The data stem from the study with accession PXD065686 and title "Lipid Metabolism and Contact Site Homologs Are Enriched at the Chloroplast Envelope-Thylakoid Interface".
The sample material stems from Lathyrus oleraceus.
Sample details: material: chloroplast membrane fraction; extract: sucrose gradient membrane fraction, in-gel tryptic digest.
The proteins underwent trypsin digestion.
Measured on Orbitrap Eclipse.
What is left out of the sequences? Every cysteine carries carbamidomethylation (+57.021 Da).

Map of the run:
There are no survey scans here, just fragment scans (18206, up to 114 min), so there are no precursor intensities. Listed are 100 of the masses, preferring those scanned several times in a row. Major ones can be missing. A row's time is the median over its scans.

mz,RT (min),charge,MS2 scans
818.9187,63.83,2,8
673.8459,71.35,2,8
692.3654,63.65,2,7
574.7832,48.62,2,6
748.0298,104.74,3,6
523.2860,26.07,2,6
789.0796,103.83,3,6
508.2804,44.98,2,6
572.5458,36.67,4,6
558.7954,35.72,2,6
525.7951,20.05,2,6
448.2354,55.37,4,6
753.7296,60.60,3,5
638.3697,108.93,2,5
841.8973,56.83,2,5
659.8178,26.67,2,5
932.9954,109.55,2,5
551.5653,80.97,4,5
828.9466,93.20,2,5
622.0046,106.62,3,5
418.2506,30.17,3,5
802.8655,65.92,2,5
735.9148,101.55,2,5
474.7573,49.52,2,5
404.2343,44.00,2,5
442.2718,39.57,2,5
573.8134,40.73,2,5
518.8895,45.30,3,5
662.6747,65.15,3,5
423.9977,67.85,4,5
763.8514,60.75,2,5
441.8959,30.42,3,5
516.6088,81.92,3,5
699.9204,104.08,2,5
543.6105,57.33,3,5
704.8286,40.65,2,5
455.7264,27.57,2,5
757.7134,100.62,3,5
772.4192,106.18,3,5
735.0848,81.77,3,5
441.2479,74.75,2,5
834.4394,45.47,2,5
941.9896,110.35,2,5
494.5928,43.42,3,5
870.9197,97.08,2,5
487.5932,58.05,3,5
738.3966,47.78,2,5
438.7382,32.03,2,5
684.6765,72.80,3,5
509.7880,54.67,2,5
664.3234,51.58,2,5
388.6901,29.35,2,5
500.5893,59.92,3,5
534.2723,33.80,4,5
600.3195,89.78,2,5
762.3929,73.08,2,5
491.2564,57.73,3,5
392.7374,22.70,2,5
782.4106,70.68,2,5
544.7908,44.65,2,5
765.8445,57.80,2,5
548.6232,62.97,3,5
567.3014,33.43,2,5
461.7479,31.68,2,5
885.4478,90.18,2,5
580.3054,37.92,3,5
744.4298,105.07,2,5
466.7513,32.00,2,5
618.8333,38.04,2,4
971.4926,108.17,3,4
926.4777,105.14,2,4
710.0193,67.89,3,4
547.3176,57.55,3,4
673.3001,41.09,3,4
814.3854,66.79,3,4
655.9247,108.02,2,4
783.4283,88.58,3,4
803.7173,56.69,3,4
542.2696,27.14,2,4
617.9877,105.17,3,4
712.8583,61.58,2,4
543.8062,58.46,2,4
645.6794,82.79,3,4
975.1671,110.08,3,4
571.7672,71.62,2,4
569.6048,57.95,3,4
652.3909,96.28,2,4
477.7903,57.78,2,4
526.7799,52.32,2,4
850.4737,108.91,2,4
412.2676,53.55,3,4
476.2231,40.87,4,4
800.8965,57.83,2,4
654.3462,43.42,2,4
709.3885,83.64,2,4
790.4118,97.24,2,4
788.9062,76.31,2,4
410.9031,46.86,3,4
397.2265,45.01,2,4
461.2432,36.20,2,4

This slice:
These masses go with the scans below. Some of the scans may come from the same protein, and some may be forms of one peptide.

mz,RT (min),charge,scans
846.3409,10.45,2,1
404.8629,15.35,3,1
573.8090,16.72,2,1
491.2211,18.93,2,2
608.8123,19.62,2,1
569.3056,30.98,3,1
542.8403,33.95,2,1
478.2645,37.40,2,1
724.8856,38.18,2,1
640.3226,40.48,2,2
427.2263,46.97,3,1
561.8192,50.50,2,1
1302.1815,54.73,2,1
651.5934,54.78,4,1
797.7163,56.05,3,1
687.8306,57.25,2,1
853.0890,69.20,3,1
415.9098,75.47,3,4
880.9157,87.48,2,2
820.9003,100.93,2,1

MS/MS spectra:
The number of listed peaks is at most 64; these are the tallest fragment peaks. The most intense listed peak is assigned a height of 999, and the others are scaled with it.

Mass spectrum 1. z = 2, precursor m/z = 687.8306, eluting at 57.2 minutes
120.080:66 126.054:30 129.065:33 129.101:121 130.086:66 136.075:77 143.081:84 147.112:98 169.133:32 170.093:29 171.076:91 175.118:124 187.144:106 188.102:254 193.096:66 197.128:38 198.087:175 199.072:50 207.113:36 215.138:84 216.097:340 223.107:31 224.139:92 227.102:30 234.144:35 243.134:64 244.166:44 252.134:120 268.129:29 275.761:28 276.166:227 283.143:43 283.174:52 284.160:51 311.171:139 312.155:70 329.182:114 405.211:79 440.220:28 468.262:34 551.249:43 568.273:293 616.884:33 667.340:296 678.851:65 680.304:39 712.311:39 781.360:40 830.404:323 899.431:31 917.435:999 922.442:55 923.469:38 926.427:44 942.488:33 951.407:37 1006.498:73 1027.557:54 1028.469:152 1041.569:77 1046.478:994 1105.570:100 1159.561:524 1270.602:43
Best match: NTLESYVYETR
Confidence: very high, 99%
Source protein: Heat shock 70 kDa protein 16 (KIW84_054973, A0A9D4WX15)
Peak assignments: 917.44 = y7+; 1046.48 = y8+; 1159.56 = y9+; 216.10 = b2+; 830.40 = y6+; 667.34 = y5+; 568.27 = y4+; 188.10 = a2+; 276.17 = y2+; 198.09 = b2-H2O+; 1028.47 = y8-H2O+; 311.17 = b3-H2O+; 175.12 = y1+; 329.18 = b3+; 187.14 = TL-CO internal; 215.14 = TL internal; 405.21 = y3+; 136.08 = Y immonium; 312.16 = b3-NH3+; 243.13 = LE internal; 199.07 = b2-NH3+; 551.25 = y4-NH3+; 197.13 = TL-H2O internal; 899.43 = y7-H2O+

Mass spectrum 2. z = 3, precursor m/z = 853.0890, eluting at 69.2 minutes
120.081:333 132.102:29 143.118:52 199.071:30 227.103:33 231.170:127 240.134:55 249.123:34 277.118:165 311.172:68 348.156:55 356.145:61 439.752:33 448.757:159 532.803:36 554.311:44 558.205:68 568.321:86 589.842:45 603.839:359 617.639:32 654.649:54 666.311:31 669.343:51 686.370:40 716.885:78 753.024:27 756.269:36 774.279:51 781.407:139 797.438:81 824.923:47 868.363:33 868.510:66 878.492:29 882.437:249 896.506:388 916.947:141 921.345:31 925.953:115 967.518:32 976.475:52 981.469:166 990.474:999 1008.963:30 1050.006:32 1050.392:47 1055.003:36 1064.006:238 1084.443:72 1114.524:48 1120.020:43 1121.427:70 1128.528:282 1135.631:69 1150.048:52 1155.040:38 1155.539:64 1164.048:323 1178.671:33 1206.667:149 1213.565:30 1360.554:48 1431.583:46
Best match: LRGNNNKVPAAAPEESDSEFEAVI
Confidence: very high, 99%
Source protein: Uncharacterized protein (KIW84_040770, A0A9D5AKI6)
Peak assignments: 990.47 = b19++; 896.51 = b8+; 603.84 = b12++; 120.08 = F immonium; 1164.05 = b22++; 1128.53 = b21++; 882.44 = b17++; 1064.01 = b20++; 981.47 = b19-H2O++; 277.12 = EF internal; 448.76 = b8++; 1206.67 = b12+; 916.95 = b18-H2O++; 781.41 = b15++; 231.17 = y2+; 925.95 = b18++; 568.32 = b11++; 797.44 = b7+; 716.89 = b14++; 1135.63 = b11+; 558.21 = PEESD internal; 311.17 = PAAA internal; 868.51 = a8+; 1155.54 = b22-NH3++; 356.15 = PEE internal; 240.13 = PAA internal; 348.16 = FEA internal; 669.34 = b6+; 824.92 = b16++; 1120.02 = b21-NH3++; 1155.04 = b22-H2O++; 1055.00 = b20-H2O++; 532.80 = b10++; 249.12 = EF-CO internal; 227.10 = PE internal; 439.75 = b8-H2O++; 1178.67 = a12+; 1050.01 = y20-H2O++; 132.10 = y1+; 878.49 = b8-H2O+

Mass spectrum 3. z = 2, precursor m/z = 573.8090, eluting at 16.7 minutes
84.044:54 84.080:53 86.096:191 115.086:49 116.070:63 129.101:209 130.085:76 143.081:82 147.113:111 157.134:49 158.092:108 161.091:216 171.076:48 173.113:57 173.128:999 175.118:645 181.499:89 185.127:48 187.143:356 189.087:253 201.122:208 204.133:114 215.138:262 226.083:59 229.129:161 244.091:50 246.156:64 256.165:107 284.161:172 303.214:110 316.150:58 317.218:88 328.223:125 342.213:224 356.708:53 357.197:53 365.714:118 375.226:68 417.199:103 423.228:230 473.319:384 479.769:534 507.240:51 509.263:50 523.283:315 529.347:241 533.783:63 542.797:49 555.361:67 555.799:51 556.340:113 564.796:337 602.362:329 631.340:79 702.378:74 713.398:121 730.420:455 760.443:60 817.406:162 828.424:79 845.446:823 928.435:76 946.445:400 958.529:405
Best match: TSLDQEGIKR
Confidence: very high, 99%
Source protein: S1 motif domain-containing protein (KIW84_052914, A0A9D4WRB1)
Peak assignments: 845.45 = y7+; 175.12 = y1+; 479.77 = y8++; 730.42 = y6+; 958.53 = y8+; 473.32 = y4+; 602.36 = y5+; 523.28 = y9++; 189.09 = b2+; 423.23 = y7++; 161.09 = a2+; 86.10 = L/I immonium; 284.16 = b3-H2O+; 713.40 = y6-NH3+; 365.71 = y6++; 303.21 = y2+; 158.09 = y1-NH3+; 417.20 = b4+; 828.42 = y7-NH3+; 316.15 = SLD internal; 84.04 = E-H2O immonium; 357.20 = y6-NH3++; 84.08 = K-NH3 immonium; 356.71 = y6-H2O++; 244.09 = DQ internal; 171.08 = b2-H2O+
Probable co-eluting peptide: TVEDANAAVEK, charge 2, m/z 573.79; its peaks: 147.11 = y1+; 201.12 = b2+; 375.23 = y3+; 631.34 = y6+; 702.38 = y7+; 817.41 = y8+; 946.45 = y9+

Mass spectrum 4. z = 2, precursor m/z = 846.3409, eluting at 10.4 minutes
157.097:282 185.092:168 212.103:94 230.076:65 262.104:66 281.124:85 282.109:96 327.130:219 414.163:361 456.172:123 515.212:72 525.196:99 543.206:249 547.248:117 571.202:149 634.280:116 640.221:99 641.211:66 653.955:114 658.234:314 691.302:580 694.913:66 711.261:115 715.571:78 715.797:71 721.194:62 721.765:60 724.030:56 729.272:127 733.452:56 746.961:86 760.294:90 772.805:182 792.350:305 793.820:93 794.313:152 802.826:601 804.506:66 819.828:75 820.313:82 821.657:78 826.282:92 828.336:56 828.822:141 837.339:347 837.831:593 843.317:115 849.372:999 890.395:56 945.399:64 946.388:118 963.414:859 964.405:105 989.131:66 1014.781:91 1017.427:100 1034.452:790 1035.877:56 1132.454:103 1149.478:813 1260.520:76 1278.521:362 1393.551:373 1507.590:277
Best match: SPNDEDANGTGSRENE
Confidence: very high, 99%
Source protein: Uncharacterized protein (KIW84_064789, A0A9D4WFA7)
Peak assignments: 849.37 = y8+; 963.41 = y9+; 1149.48 = y11+; 1034.45 = y10+; 802.83 = y15++; 837.83 = p-NH3++; 691.30 = y6+; 1393.55 = y13+; 1278.52 = y12+; 414.16 = b4+; 837.34 = p-H2O++; 658.23 = b6+; 792.35 = y7+; 157.10 = a2+; 1507.59 = y14+; 543.21 = b5+; 327.13 = PND internal; 185.09 = b2+; 794.31 = y15-NH3++; 571.20 = PNDED internal; 729.27 = b7+; 456.17 = PNDE internal; 946.39 = y9-NH3+; 547.25 = y4+; 634.28 = y5+; 843.32 = b8+; 711.26 = b7-H2O+; 1132.45 = y11-NH3+; 1017.43 = y10-NH3+; 640.22 = b6-H2O+; 525.20 = b5-H2O+; 282.11 = b3-NH3+; 212.10 = PN internal; 793.82 = y15-H2O++; 826.28 = b8-NH3+; 281.12 = b3-H2O+; 1260.52 = y12-H2O+; 515.21 = a5+; 715.80 = b14++; 262.10 = y2+; 641.21 = b6-NH3+; 230.08 = ND internal; 945.40 = y9-H2O+

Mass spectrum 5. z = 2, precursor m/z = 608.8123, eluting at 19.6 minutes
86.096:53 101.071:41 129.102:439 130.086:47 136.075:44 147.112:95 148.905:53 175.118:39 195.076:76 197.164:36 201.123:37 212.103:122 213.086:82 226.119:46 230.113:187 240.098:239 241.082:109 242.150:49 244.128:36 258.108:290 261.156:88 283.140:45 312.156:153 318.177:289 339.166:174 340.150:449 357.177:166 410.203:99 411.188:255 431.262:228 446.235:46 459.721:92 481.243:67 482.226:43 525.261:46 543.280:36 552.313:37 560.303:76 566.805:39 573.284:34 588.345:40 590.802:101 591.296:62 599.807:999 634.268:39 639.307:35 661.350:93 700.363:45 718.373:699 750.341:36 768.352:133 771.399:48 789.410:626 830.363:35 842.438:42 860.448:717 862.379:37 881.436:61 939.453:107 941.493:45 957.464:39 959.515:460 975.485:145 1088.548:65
Best match: QEVAAGTEIGNK
Confidence: very high, 99%
Source protein: adenylate kinase (KIW84_010529, A0A9D5BE43)
Peak assignments: 599.81 = p-H2O++; 860.45 = y9+; 718.37 = y7+; 789.41 = y8+; 959.52 = y10+; 340.15 = b3-NH3+; 129.10 = y1-H2O+; 258.11 = b2+; 318.18 = y3+; 411.19 = b4-NH3+; 240.10 = b2-H2O+; 431.26 = y4+; 230.11 = a2+; 339.17 = b3-H2O+; 357.18 = b3+; 768.35 = b8-H2O+; 241.08 = b2-NH3+; 410.20 = b4-H2O+; 147.11 = y1+; 661.35 = y6+; 261.16 = y2+; 560.30 = y5+; 481.24 = b5-H2O+; 1088.55 = y11+; 881.44 = b9-H2O+; 86.10 = L/I immonium; 242.15 = VAA internal; 771.40 = y8-H2O+; 130.09 = y1-NH3+; 700.36 = y7-H2O+; 482.23 = b5-NH3+; 842.44 = y9-H2O+; 101.07 = a1+; 244.13 = y2-NH3+; 543.28 = y5-NH3+; 639.31 = b7-H2O+

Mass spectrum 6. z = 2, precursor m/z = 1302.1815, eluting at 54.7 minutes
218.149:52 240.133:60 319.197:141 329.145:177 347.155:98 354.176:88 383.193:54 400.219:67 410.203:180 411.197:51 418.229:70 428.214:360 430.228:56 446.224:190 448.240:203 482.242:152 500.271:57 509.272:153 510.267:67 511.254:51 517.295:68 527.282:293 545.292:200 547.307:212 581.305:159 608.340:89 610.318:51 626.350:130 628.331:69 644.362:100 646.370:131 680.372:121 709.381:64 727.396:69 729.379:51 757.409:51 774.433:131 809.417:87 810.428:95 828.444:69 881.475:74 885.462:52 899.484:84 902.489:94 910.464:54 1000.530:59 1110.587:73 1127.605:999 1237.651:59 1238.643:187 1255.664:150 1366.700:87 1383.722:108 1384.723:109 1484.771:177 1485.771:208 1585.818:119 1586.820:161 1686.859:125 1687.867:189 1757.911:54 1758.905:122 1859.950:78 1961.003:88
Best match: STGTVVVTTATTTQQPQQQVVETAK
Confidence: very high, 99%
Source protein: Uncharacterized protein (KIW84_064789, A0A9D4WFA7)
Peak assignments: 1127.61 = y10+; 428.21 = b5-H2O+; 527.28 = b6-H2O+; 547.31 = y5+; 1485.77 = y13+ iso1; 448.24 = y4+; 545.29 = b6+; 446.22 = b5+; 1687.87 = y15+ iso1; 1238.64 = y11-NH3+; 329.15 = b4-H2O+; 1484.77 = y13+; 1586.82 = y14+ iso1; 581.31 = PQQQV internal; 1255.66 = y11+; 319.20 = y3+; 774.43 = y7+; 626.35 = b7-H2O+; 1686.86 = y15+; 680.37 = PQQQVV internal; 1585.82 = y14+; 1384.72 = y12+ iso1; 1383.72 = y12+; 644.36 = b7+; 347.16 = b4+; 902.49 = y8+; 354.18 = QQP internal; 1366.70 = y12-NH3+; 899.48 = b10-H2O+; 1110.59 = y10-NH3+; 418.23 = a5+; 727.40 = b8-H2O+; 828.44 = b9-H2O+; 517.30 = a6+; 1000.53 = b11-H2O+; 1237.65 = y11-H2O+; 430.23 = y4-H2O+; 1757.91 = y16+; 885.46 = y8-NH3+; 218.15 = y2+; 757.41 = y7-NH3+

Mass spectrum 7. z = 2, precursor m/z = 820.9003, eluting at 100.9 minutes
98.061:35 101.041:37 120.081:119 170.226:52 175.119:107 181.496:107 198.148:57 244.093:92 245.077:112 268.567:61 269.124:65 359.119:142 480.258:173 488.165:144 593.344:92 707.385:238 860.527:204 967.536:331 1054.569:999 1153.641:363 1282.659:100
Best match: DGADEVSFLNITGFR
Confidence: very high, 99%
Source protein: Imidazole glycerol phosphate synthase hisHF (KIW84_054929, A0A9D4WXC4)
Peak assignments: 1054.57 = y9+; 1153.64 = y10+; 967.54 = y8+; 707.39 = y6+; 480.26 = y4+; 488.17 = b5+; 359.12 = b4+; 120.08 = F immonium; 245.08 = DE internal; 175.12 = y1+; 593.34 = y5+; 244.09 = b3+

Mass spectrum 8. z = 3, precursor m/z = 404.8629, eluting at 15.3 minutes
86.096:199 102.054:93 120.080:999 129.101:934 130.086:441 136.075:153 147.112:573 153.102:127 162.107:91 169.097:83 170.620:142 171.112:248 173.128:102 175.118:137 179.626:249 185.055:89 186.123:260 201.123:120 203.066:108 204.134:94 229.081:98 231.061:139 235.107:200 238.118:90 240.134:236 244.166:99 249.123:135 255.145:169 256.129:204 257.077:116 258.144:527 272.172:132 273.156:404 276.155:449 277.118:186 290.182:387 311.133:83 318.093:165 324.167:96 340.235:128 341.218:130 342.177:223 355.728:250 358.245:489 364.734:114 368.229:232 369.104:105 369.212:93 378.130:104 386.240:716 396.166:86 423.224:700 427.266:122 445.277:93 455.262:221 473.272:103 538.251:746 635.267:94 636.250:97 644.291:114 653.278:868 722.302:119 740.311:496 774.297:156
Best match: unidentified
Seems to contain ions of: KGSISSNDFEK, charge 3, m/z 404.53; its peaks: 147.11 = y1+; 186.12 = b2+; 273.16 = b3+; 276.16 = y2+; 386.24 = b4+; 423.22 = y3+; 473.27 = b5+; 538.25 = y4+

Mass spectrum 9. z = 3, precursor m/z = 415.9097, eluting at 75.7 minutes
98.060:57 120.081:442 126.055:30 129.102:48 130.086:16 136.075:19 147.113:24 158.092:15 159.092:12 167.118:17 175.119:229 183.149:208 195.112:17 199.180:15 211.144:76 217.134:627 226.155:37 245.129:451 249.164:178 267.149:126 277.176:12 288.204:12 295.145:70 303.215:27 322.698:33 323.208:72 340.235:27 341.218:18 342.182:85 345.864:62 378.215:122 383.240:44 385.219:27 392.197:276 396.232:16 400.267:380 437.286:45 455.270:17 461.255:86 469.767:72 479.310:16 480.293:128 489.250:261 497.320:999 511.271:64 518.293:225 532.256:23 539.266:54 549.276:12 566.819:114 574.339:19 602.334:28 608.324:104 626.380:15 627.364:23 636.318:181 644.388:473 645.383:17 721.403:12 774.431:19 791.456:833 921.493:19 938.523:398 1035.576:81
Best match: LPPFFFPPKR
Confidence: very high, 99%
Source protein: Uncharacterized protein (KIW84_064789, A0A9D4WFA7)
Peak assignments: 497.32 = y4+; 791.46 = y6+; 217.13 = PF-CO internal; 644.39 = y5+; 245.13 = PF internal; 120.08 = F immonium; 938.52 = y7+; 400.27 = y3+; 392.20 = PFF internal; 489.25 = PPFF internal; 175.12 = y1+; 518.29 = y8++; 183.15 = a2+; 636.32 = PPFFF internal; 249.16 = y4++; 480.29 = y4-NH3+; 267.15 = FF-CO internal; 378.22 = y9+++; 566.82 = y9++; 461.26 = y7-NH3++; 342.18 = PPF internal; 1035.58 = y8+; 211.14 = b2+; 469.77 = y7++; 323.21 = PPK internal; 295.15 = FF internal; 345.86 = y8+++; 539.27 = PFFF internal; 383.24 = y3-NH3+; 226.16 = PK internal; 322.70 = y5++; 602.33 = b5+; 303.22 = y2+; 627.36 = y5-NH3+; 774.43 = y6-NH3+; 921.49 = y7-NH3+; 574.34 = a5+; 455.27 = b4+; 195.11 = PP internal; 167.12 = PP-CO internal; 479.31 = y4-H2O+; 396.23 = y6++; 158.09 = y1-NH3+

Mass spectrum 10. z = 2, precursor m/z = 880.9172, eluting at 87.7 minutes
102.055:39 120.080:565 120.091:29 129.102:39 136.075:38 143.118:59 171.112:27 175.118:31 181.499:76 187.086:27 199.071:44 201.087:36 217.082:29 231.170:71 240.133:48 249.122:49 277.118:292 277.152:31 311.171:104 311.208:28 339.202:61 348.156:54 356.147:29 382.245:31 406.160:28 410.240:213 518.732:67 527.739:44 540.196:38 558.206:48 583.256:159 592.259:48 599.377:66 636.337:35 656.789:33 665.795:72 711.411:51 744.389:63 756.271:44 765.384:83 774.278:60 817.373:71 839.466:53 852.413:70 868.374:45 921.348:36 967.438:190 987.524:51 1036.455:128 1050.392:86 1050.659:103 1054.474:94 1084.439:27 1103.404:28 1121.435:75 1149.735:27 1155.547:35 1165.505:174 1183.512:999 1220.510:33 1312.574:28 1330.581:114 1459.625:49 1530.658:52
Relative to scan 2, this peptide measures about 796.43 Da lighter. Recurring here: scan 2's y2+. Shifted by that mass: scan 2's b11+ to 339.20 (b4+ here), b12+ to 410.24 (b5+ here).
Best match: VPAAAPEESDSEFEAVI
Confidence: high, 90%
Alternative assignments: PVAAAPEESDSEFEAVI [very low, 10%]
The order of two neighbouring residues is in doubt.
Source protein: Uncharacterized protein (KIW84_040770, A0A9D5AKI6)
Peak assignments (top candidate): 1183.51 = b12+; 120.08 = F immonium; 277.12 = EF internal; 410.24 = b5+; 967.44 = b10+; 1165.51 = b12-H2O+; 1036.46 = b11-H2O+; 1330.58 = b13+; 311.17 = PAAA internal; 1054.47 = b11+; 765.38 = b8+; 231.17 = y2+; 852.41 = b9+; 339.20 = b4+; 143.12 = AV-CO internal; 348.16 = FEA internal; 1530.66 = b15+; 249.12 = EF-CO internal; 1459.63 = b14+; 558.21 = PEESD internal; 240.13 = PAA internal; 199.07 = ES-H2O internal; 102.06 = E immonium; 201.09 = EA internal; 636.34 = b7+; 382.25 = a5+; 217.08 = ES internal; 356.15 = PEE internal; 406.16 = EFE internal; 1312.57 = b13-H2O+; 311.21 = a4+; 171.11 = AV internal

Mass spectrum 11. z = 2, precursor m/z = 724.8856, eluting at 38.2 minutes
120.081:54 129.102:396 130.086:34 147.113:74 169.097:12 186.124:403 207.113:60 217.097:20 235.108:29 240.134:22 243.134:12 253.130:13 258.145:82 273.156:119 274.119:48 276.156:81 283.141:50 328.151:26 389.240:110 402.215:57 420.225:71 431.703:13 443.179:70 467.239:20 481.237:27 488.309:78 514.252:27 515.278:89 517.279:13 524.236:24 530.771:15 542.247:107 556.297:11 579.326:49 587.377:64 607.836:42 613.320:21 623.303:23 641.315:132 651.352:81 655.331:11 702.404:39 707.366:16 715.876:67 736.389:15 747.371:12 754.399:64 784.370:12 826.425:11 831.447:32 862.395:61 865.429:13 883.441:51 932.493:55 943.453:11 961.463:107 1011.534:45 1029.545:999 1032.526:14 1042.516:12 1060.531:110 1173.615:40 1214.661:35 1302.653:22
Best match: FSGKPTEDVVLEK
Confidence: very high, 99%
Source protein: SOUL heme-binding family protein (KIW84_010657, A0A9D5BA31)
Peak assignments: 1029.55 = y9+; 186.12 = GK internal; 129.10 = y1-H2O+; 641.32 = PTEDVV internal; 273.16 = SGK internal; 389.24 = y3+; 1060.53 = b10+; 961.46 = b9+; 542.25 = PTEDV internal; 515.28 = y9++; 258.15 = y2-H2O+; 276.16 = y2+; 651.35 = y12++; 488.31 = y4+; 147.11 = y1+; 420.23 = b4+; 443.18 = PTED internal; 715.88 = p-H2O++; 587.38 = y5+; 862.40 = b8+; 207.11 = a2+; 402.22 = b4-H2O+; 932.49 = y8+; 120.08 = F immonium; 579.33 = y10++; 274.12 = b3-H2O+; 1011.53 = y9-H2O+; 607.84 = y11++; 1173.62 = b11+; 702.40 = y6+; 1214.66 = y11+; 130.09 = y1-NH3+; 831.45 = y7+; 235.11 = b2+; 481.24 = b9++; 328.15 = PTE internal; 1302.65 = b12+; 217.10 = b2-H2O+; 530.77 = b10++; 517.28 = b5+; 431.70 = b8++; 1042.52 = b10-H2O+; 243.13 = LE internal; 747.37 = b7+; 943.45 = b9-H2O+

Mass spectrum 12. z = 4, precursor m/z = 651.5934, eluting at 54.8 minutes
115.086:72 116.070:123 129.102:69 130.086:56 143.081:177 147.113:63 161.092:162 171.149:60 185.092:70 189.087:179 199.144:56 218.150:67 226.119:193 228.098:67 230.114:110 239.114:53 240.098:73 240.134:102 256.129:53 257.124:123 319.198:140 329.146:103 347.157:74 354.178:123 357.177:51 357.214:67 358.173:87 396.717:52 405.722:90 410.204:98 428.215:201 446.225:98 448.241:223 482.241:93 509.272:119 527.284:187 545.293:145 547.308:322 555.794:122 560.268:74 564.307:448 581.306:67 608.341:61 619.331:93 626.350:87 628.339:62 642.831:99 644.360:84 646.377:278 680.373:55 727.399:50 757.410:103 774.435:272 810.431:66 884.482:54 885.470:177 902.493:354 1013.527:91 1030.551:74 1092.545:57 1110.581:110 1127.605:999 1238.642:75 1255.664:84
The same neutral mass as scan 6, in a different charge state and at about the same time. Recurring here: scan 6's y2+, y3+, y4+, y5+, y7+, y8+, y10+ and y11+.
Best match: STGTVVVTTATTTQQPQQQVVETAK
Confidence: very high, 99%
Source protein: Uncharacterized protein (KIW84_064789, A0A9D4WFA7)
Peak assignments: 1127.61 = y10+; 564.31 = y10++; 902.49 = y8+; 547.31 = y5+; 646.38 = y6+; 774.44 = y7+; 448.24 = y4+; 428.22 = b5-H2O+; 226.12 = QP internal; 527.28 = b6-H2O+; 189.09 = b2+; 885.47 = y8-NH3+; 161.09 = a2+; 545.29 = b6+; 319.20 = y3+; 354.18 = QQP internal; 257.12 = QQ internal; 555.79 = y10-NH3++; 230.11 = TQ internal; 1110.58 = y10-NH3+; 757.41 = y7-NH3+; 329.15 = b4-H2O+; 446.23 = b5+; 619.33 = y11-H2O++; 1013.53 = y9-NH3+; 626.35 = b7-H2O+; 358.17 = TQQ internal; 644.36 = b7+; 1255.66 = y11+; 1238.64 = y11-NH3+; 347.16 = b4+; 1030.55 = y9+; 129.10 = y1-H2O+; 357.21 = GTVV internal; 581.31 = PQQQV internal; 218.15 = y2+; 228.10 = b3-H2O+; 147.11 = y1+; 628.34 = y11++; 171.15 = VV-CO internal; 130.09 = y1-NH3+; 199.14 = VV internal; 680.37 = PQQQVV internal; 884.48 = y8-H2O+; 727.40 = b8-H2O+

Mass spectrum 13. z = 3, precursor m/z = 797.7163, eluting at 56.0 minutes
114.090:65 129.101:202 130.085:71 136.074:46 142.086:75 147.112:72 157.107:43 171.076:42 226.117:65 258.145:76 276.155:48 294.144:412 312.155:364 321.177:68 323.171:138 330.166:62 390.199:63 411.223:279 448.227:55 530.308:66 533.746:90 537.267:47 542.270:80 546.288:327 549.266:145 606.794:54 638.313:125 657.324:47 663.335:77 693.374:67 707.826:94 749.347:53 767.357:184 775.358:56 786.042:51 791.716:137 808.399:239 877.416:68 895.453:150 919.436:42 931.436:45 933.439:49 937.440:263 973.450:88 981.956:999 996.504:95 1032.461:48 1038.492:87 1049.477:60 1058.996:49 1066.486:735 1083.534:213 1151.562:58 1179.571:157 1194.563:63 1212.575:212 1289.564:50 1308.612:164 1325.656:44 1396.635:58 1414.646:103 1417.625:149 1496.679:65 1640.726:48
Best match: RPIYYDEEIESTKETFNEK
Confidence: very high, 99%
Source protein: a variant or close relative of Uncharacterized protein (KIW84_040770, A0A9D5AKI6)
Peak assignments: 1066.49 = b8+; 312.16 = IES-H2O internal; 937.44 = b7+; 808.40 = b6+; 1083.53 = y9+; 1212.58 = y10+; 129.10 = y1-H2O+; 767.36 = y6+; 1308.61 = b10+; 1179.57 = b9+; 895.45 = y7+; 791.72 = p-H2O+++; 638.31 = y5+; 996.50 = y8+; 533.75 = b8++; 1038.49 = a8+; 542.27 = y9++; 663.34 = y11++; 258.15 = y2-H2O+; 147.11 = y1+; 130.09 = y1-NH3+; 877.42 = b14++; 693.37 = b5+; 530.31 = b4+; 1496.68 = b12+; 1194.56 = y10-H2O+; 390.20 = y3+; 330.17 = IES internal; 448.23 = y7++; 606.79 = y10++; 749.35 = y6-H2O+; 276.16 = y2+; 537.27 = y4+; 136.07 = Y immonium; 1325.66 = y11+; 919.44 = b7-H2O+

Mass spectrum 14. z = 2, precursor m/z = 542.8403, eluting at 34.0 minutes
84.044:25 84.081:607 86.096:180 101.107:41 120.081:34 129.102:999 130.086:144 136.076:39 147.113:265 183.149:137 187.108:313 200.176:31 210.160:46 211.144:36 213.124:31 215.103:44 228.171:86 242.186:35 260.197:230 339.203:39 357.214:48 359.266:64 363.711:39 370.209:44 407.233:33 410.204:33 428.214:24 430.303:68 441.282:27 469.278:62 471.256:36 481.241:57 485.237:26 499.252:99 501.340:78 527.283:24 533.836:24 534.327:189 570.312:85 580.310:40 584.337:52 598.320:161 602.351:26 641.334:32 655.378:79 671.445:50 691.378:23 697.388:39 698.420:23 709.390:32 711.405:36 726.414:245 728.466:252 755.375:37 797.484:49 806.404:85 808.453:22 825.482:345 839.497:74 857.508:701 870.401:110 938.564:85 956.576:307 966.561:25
Best match: KVEGGIAAVIK
Confidence: very high, 99%
Source protein: SOUL heme-binding family protein (KIW84_010657, A0A9D5BA31)
Peak assignments: 129.10 = y1-H2O+; 857.51 = y9+; 84.08 = K-NH3 immonium; 825.48 = b9+; 956.58 = y10+; 147.11 = y1+; 728.47 = y8+; 726.41 = b8+; 260.20 = y2+; 534.33 = p-NH3++; 86.10 = L/I immonium; 130.09 = y1-NH3+; 228.17 = b2+; 938.56 = b10+; 655.38 = b7+; 501.34 = y5+; 839.50 = y9-H2O+; 430.30 = y4+; 359.27 = y3+; 584.34 = b6+; 671.45 = y7+; 797.48 = a9+; 357.21 = b3+; 210.16 = b2-H2O+; 101.11 = a1+; 363.71 = b8++; 339.20 = b3-H2O+; 211.14 = b2-NH3+; 471.26 = b5+; 242.19 = y2-H2O+; 709.39 = b8-NH3+; 200.18 = a2+; 84.04 = E-H2O immonium; 533.84 = p-H2O++; 698.42 = a8+; 808.45 = b9-NH3+
Probable co-eluting peptide: DVDNAYM(+15.99)IK, charge 2, m/z 542.75; its peaks: 215.10 = b2+; 407.23 = y3+; 641.33 = y5+; 755.38 = y6+; 870.40 = y7+

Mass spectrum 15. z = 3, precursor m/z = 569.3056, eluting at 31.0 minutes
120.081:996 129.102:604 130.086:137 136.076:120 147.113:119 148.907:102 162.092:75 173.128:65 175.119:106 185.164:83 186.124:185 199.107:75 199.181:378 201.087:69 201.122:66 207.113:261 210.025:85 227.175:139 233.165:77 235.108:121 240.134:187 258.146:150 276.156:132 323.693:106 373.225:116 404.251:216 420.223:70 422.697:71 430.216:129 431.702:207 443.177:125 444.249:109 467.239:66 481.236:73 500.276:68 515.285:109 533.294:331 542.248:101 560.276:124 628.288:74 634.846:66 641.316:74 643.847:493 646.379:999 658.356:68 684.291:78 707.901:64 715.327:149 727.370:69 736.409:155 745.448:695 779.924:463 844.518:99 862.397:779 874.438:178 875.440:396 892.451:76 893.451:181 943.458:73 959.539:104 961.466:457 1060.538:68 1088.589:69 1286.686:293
Against scan 11, this peptide measures about 257.14 Da heavier. Shared peaks include that scan's b4+, b8+, b8++, b9+, b9++, b10+, y1+ and y2+. Moved by the same mass: that scan's y3+ to 646.38 (y5+ here), y4+ to 745.45 (y6+ here), y5+ to 844.52 (y7+ here), y6+ to 959.54 (y8+ here), y7+ to 1088.59 (y9+ here).
Best match: FSGKPTEDVVLEKEK
Confidence: very high, 99%
Source protein: SOUL heme-binding family protein (KIW84_010657, A0A9D5BA31)
Peak assignments: 646.38 = y5+; 120.08 = F immonium; 862.40 = b8+; 745.45 = y6+; 129.10 = y1-H2O+; 643.85 = y11++; 779.92 = y14++; 961.47 = b9+; 533.29 = y4+; 1286.69 = y11+; 207.11 = a2+; 404.25 = y3+; 431.70 = b8++; 186.12 = GK internal; 736.41 = y13++; 258.15 = y2-H2O+; 130.09 = y1-NH3+; 276.16 = y2+; 443.18 = PTED internal; 235.11 = b2+; 147.11 = y1+; 373.23 = y6++; 515.29 = y4-H2O+; 323.69 = y5++; 959.54 = y8+; 542.25 = PTEDV internal; 844.52 = y7+; 199.11 = PT internal; 641.32 = PTEDVV internal; 943.46 = b9-H2O+; 481.24 = b9++; 422.70 = b8-H2O++; 420.22 = b4+; 1088.59 = y9+; 500.28 = LEKE internal; 1060.54 = b10+; 634.85 = y11-H2O++; 707.90 = y12++

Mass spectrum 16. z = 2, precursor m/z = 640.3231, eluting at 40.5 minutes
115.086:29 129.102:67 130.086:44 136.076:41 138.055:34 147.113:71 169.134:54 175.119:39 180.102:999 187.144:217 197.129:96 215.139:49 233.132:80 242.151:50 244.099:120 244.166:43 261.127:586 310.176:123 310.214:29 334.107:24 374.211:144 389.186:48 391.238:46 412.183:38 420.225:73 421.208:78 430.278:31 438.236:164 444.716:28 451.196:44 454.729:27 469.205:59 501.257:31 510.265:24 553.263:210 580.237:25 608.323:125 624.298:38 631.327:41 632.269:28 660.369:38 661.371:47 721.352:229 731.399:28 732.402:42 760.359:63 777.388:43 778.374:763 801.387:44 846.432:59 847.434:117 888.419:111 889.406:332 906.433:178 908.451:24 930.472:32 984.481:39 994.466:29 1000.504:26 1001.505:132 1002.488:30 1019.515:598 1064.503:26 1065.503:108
Best match: LM(+15.99)IQGPAN(+0.98)QYK
Confidence: very high, 99%
Source protein: S-adenosylmethionine carrier 1 (KIW84_071365, A0A9D4ZUQ4)
Peak assignments: 778.37 = y7+; 1019.52 = y9+; 261.13 = b2+; 889.41 = y8-NH3+; 721.35 = y6+; 553.26 = y4+; 906.43 = y8+; 438.24 = y3+; 374.21 = b3+; 608.32 = p-CH4SO++; 310.18 = y2+; 197.13 = b2-CH4SO+; 233.13 = a2+; 421.21 = y3-NH3+; 420.23 = y3-H2O+; 147.11 = y1+; 129.10 = y1-H2O+; 242.15 = IQ internal; 389.19 = M(+15.99)IQ internal; 130.09 = y1-NH3+; 136.08 = Y immonium; 624.30 = y5+; 412.18 = PAN(+0.98)Q internal; 1002.49 = y9-NH3+; 310.21 = b3-CH4SO+; 510.27 = y9++

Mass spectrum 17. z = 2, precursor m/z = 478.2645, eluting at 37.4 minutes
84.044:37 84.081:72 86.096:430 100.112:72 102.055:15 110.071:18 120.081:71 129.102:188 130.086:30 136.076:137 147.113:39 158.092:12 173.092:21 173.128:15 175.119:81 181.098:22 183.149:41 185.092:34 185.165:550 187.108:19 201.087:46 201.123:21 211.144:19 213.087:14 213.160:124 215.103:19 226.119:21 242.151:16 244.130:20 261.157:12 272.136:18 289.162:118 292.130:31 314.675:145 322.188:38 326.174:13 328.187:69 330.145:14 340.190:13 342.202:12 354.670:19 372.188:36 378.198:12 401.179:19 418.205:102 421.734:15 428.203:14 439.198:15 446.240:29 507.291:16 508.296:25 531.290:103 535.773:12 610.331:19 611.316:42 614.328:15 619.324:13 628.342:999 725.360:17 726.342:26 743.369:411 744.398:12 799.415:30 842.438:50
Best match: LVDPIENR
Confidence: very high, 99%
Source protein: Heat shock 70 kDa protein 16 (KIW84_054973, A0A9D4WX15)
Peak assignments: 628.34 = y5+; 185.17 = a2+; 86.10 = L/I immonium; 743.37 = y6+; 314.68 = y5++; 213.16 = b2+; 289.16 = y2+; 531.29 = y4+; 418.21 = y3+; 175.12 = y1+; 328.19 = b3+; 842.44 = y7+; 611.32 = y5-NH3+; 183.15 = PI-CO internal; 84.04 = E-H2O immonium; 372.19 = y6++; 185.09 = DP-CO internal; 726.34 = y6-NH3+; 211.14 = PI internal; 401.18 = y3-NH3+; 610.33 = y5-H2O+; 187.11 = VD-CO internal; 215.10 = VD internal; 272.14 = y2-NH3+; 725.36 = y6-H2O+; 102.06 = E immonium; 213.09 = DP internal; 340.19 = PIE internal; 326.17 = DPI internal; 158.09 = y1-NH3+

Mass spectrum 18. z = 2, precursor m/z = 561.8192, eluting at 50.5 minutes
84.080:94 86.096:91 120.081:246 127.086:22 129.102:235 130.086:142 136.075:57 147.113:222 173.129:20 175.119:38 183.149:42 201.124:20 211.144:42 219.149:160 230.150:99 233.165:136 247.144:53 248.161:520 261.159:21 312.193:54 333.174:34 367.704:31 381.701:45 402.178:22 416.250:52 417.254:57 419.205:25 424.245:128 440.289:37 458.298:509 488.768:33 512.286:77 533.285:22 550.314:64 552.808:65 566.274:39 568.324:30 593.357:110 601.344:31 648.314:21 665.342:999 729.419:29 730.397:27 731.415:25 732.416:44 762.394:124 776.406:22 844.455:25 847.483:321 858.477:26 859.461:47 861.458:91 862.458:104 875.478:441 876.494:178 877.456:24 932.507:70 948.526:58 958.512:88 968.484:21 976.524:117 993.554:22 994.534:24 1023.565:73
Best match: VFFRDPITK
Confidence: very high, 99%
Source protein: SOUL heme-binding family protein (KIW84_010657, A0A9D5BA31)
Peak assignments: 665.34 = b5+; 248.16 = y2+; 458.30 = y4+; 875.48 = b7+; 847.48 = a7+; 120.08 = F immonium; 129.10 = y1-H2O+; 147.11 = y1+; 876.49 = y7+; 219.15 = a2+; 130.09 = y1-NH3+; 762.39 = b6+; 976.52 = b8+; 230.15 = y2-H2O+; 84.08 = K-NH3 immonium; 86.10 = L/I immonium; 958.51 = b8-H2O+; 512.29 = y8++; 1023.57 = y8+; 550.31 = b4+; 948.53 = a8+; 312.19 = PIT internal; 247.14 = b2+; 859.46 = y7-NH3+; 381.70 = b6++; 183.15 = PI-CO internal; 211.14 = PI internal; 566.27 = FFRD internal; 440.29 = y4-H2O+; 333.17 = b5++; 488.77 = b8++; 729.42 = y6+; 858.48 = y7-H2O+; 419.21 = FRD internal; 533.29 = b4-NH3+; 648.31 = b5-NH3+

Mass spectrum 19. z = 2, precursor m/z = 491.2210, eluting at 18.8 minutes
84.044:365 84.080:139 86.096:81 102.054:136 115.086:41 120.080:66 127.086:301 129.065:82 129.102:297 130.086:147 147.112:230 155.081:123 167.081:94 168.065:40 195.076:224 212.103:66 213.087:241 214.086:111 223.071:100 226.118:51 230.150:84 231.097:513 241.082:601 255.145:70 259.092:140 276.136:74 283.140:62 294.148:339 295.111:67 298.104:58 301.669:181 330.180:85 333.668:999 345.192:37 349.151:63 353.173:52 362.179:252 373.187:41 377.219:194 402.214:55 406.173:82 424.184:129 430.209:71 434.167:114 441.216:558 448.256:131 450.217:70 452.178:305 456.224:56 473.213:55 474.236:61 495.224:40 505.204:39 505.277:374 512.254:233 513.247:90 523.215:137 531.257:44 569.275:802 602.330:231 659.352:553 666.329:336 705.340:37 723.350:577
Best match: EEGPGAFM(+15.99)K
Confidence: very high, 99%
Source protein: S-adenosylmethionine carrier 1 (KIW84_071365, A0A9D4ZUQ4)
Peak assignments: 333.67 = y6++; 569.28 = y5+; 241.08 = b2-H2O+; 723.35 = y7+; 441.22 = y3+; 659.35 = y7-CH4SO+; 231.10 = a2+; 505.28 = y5-CH4SO+; 84.04 = E-H2O immonium; 294.15 = y2+; 666.33 = y6+; 452.18 = b5-H2O+; 127.09 = GP-CO internal; 129.10 = y1-H2O+; 362.18 = y7++; 512.25 = y4+; 602.33 = y6-CH4SO+; 147.11 = y1+; 377.22 = y3-CH4SO+; 301.67 = y6-CH4SO++; 130.09 = y1-NH3+; 259.09 = b2+; 84.08 = K-NH3 immonium; 523.22 = b6-H2O+; 102.05 = a1+; 448.26 = y4-CH4SO+; 155.08 = GP internal; 330.18 = y7-CH4SO++; 230.15 = y2-CH4SO+; 129.07 = GA internal; 276.14 = y2-H2O+; 295.11 = FM(+15.99) internal; 120.08 = F immonium; 212.10 = GPG internal; 283.14 = GPGA internal; 298.10 = b3-H2O+; 226.12 = PGA internal; 373.19 = PGAF internal; 495.22 = y4-NH3+

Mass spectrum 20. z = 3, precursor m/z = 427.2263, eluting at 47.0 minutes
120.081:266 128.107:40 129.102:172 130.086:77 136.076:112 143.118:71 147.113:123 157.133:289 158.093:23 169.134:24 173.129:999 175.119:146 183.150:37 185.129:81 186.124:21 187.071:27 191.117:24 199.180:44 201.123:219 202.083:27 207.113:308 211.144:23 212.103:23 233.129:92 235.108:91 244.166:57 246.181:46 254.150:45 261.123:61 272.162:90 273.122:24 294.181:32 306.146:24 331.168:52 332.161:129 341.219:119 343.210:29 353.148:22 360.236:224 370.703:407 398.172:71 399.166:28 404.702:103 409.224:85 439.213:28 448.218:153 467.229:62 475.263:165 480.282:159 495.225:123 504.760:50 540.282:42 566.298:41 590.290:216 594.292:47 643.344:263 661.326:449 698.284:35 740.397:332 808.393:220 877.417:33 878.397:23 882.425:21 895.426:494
Best match: SLALSFADDGKR
Confidence: very high, 99%
Source protein: adenylate kinase (KIW84_010529, A0A9D5BE43)
Peak assignments: 173.13 = a2+; 895.43 = y8+; 661.33 = y6+; 207.11 = SF-CO internal; 157.13 = LA-CO internal; 120.08 = F immonium; 360.24 = y3+; 808.39 = y7+; 201.12 = b2+; 590.29 = y5+; 475.26 = y4+; 448.22 = y8++; 175.12 = y1+; 404.70 = y7++; 235.11 = SF internal; 272.16 = b3+; 185.13 = LA internal; 244.17 = a3+; 331.17 = y6++; 504.76 = y9++; 254.15 = b3-H2O+; 540.28 = y10++; 877.42 = y8-H2O+; 343.21 = y3-NH3+; 439.21 = y8-H2O++; 187.07 = AD internal; 306.15 = SFA internal; 878.40 = y8-NH3+; 158.09 = y1-NH3+; 186.12 = GK internal

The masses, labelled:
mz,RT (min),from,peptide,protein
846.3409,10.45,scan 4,SPNDEDANGTGSRENE,Uncharacterized protein (A0A9D4WFA7)
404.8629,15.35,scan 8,not assigned,-
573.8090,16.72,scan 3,TSLDQEGIKR,S1 motif domain-containing protein (A0A9D4WRB1)
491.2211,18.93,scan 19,EEGPGAFM(+15.99)K,S-adenosylmethionine carrier 1 (A0A9D4ZUQ4)
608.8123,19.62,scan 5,QEVAAGTEIGNK,adenylate kinase (A0A9D5BE43)
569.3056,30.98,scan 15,FSGKPTEDVVLEKEK,SOUL heme-binding family protein (A0A9D5BA31)
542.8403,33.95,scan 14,KVEGGIAAVIK,SOUL heme-binding family protein (A0A9D5BA31)
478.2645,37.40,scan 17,LVDPIENR,Heat shock 70 kDa protein 16 (A0A9D4WX15)
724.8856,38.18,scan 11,FSGKPTEDVVLEK,SOUL heme-binding family protein (A0A9D5BA31)
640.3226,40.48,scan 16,LM(+15.99)IQGPAN(+0.98)QYK,S-adenosylmethionine carrier 1 (A0A9D4ZUQ4)
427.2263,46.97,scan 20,SLALSFADDGKR,adenylate kinase (A0A9D5BE43)
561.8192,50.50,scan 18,VFFRDPITK,SOUL heme-binding family protein (A0A9D5BA31)
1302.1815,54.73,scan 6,STGTVVVTTATTTQQPQQQVVETAK,Uncharacterized protein (A0A9D4WFA7)
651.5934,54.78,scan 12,STGTVVVTTATTTQQPQQQVVETAK,Uncharacterized protein (A0A9D4WFA7)
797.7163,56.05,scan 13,RPIYYDEEIESTKETFNEK,a variant or close relative of Uncharacterized protein (A0A9D5AKI6)
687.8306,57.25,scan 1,NTLESYVYETR,Heat shock 70 kDa protein 16 (A0A9D4WX15)
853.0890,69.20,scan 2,LRGNNNKVPAAAPEESDSEFEAVI,Uncharacterized protein (A0A9D5AKI6)
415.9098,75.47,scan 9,LPPFFFPPKR,Uncharacterized protein (A0A9D4WFA7)
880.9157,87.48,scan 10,VPAAAPEESDSEFEAVI,Uncharacterized protein (A0A9D5AKI6)
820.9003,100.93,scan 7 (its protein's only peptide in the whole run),DGADEVSFLNITGFR,Imidazole glycerol phosphate synthase hisHF (A0A9D4WXC4) (rests on one peptide)

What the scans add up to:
- Scans 1 and 17: 2 peptides of Heat shock 70 kDa protein 16 (KIW84_054973, A0A9D4WX15). These scans cover residues 596-606 and 658-665 of its 770 residues.
- Scans 2, 10 and 13: 3 peptides of Uncharacterized protein (KIW84_040770, A0A9D5AKI6) or of its close relatives.
- Scans 4, 6, 9 and 12: 3 peptides of Uncharacterized protein (KIW84_064789, A0A9D4WFA7). These scans cover residues 31-55, 71-80 and 160-175 of its 175 residues.
- Scans 5 and 20: 2 peptides of adenylate kinase (KIW84_010529, A0A9D5BE43). These scans cover residues 112-123 and 377-388 of its 595 residues.
- Scans 11, 14, 15 and 18: 4 peptides of SOUL heme-binding family protein (KIW84_010657, A0A9D5BA31). These scans cover residues 103-111 and 318-343 of its 390 residues.
- Scans 16 and 19: 2 peptides of S-adenosylmethionine carrier 1 (KIW84_071365, A0A9D4ZUQ4). These scans cover residues 249-259 and 271-279 of its 324 residues.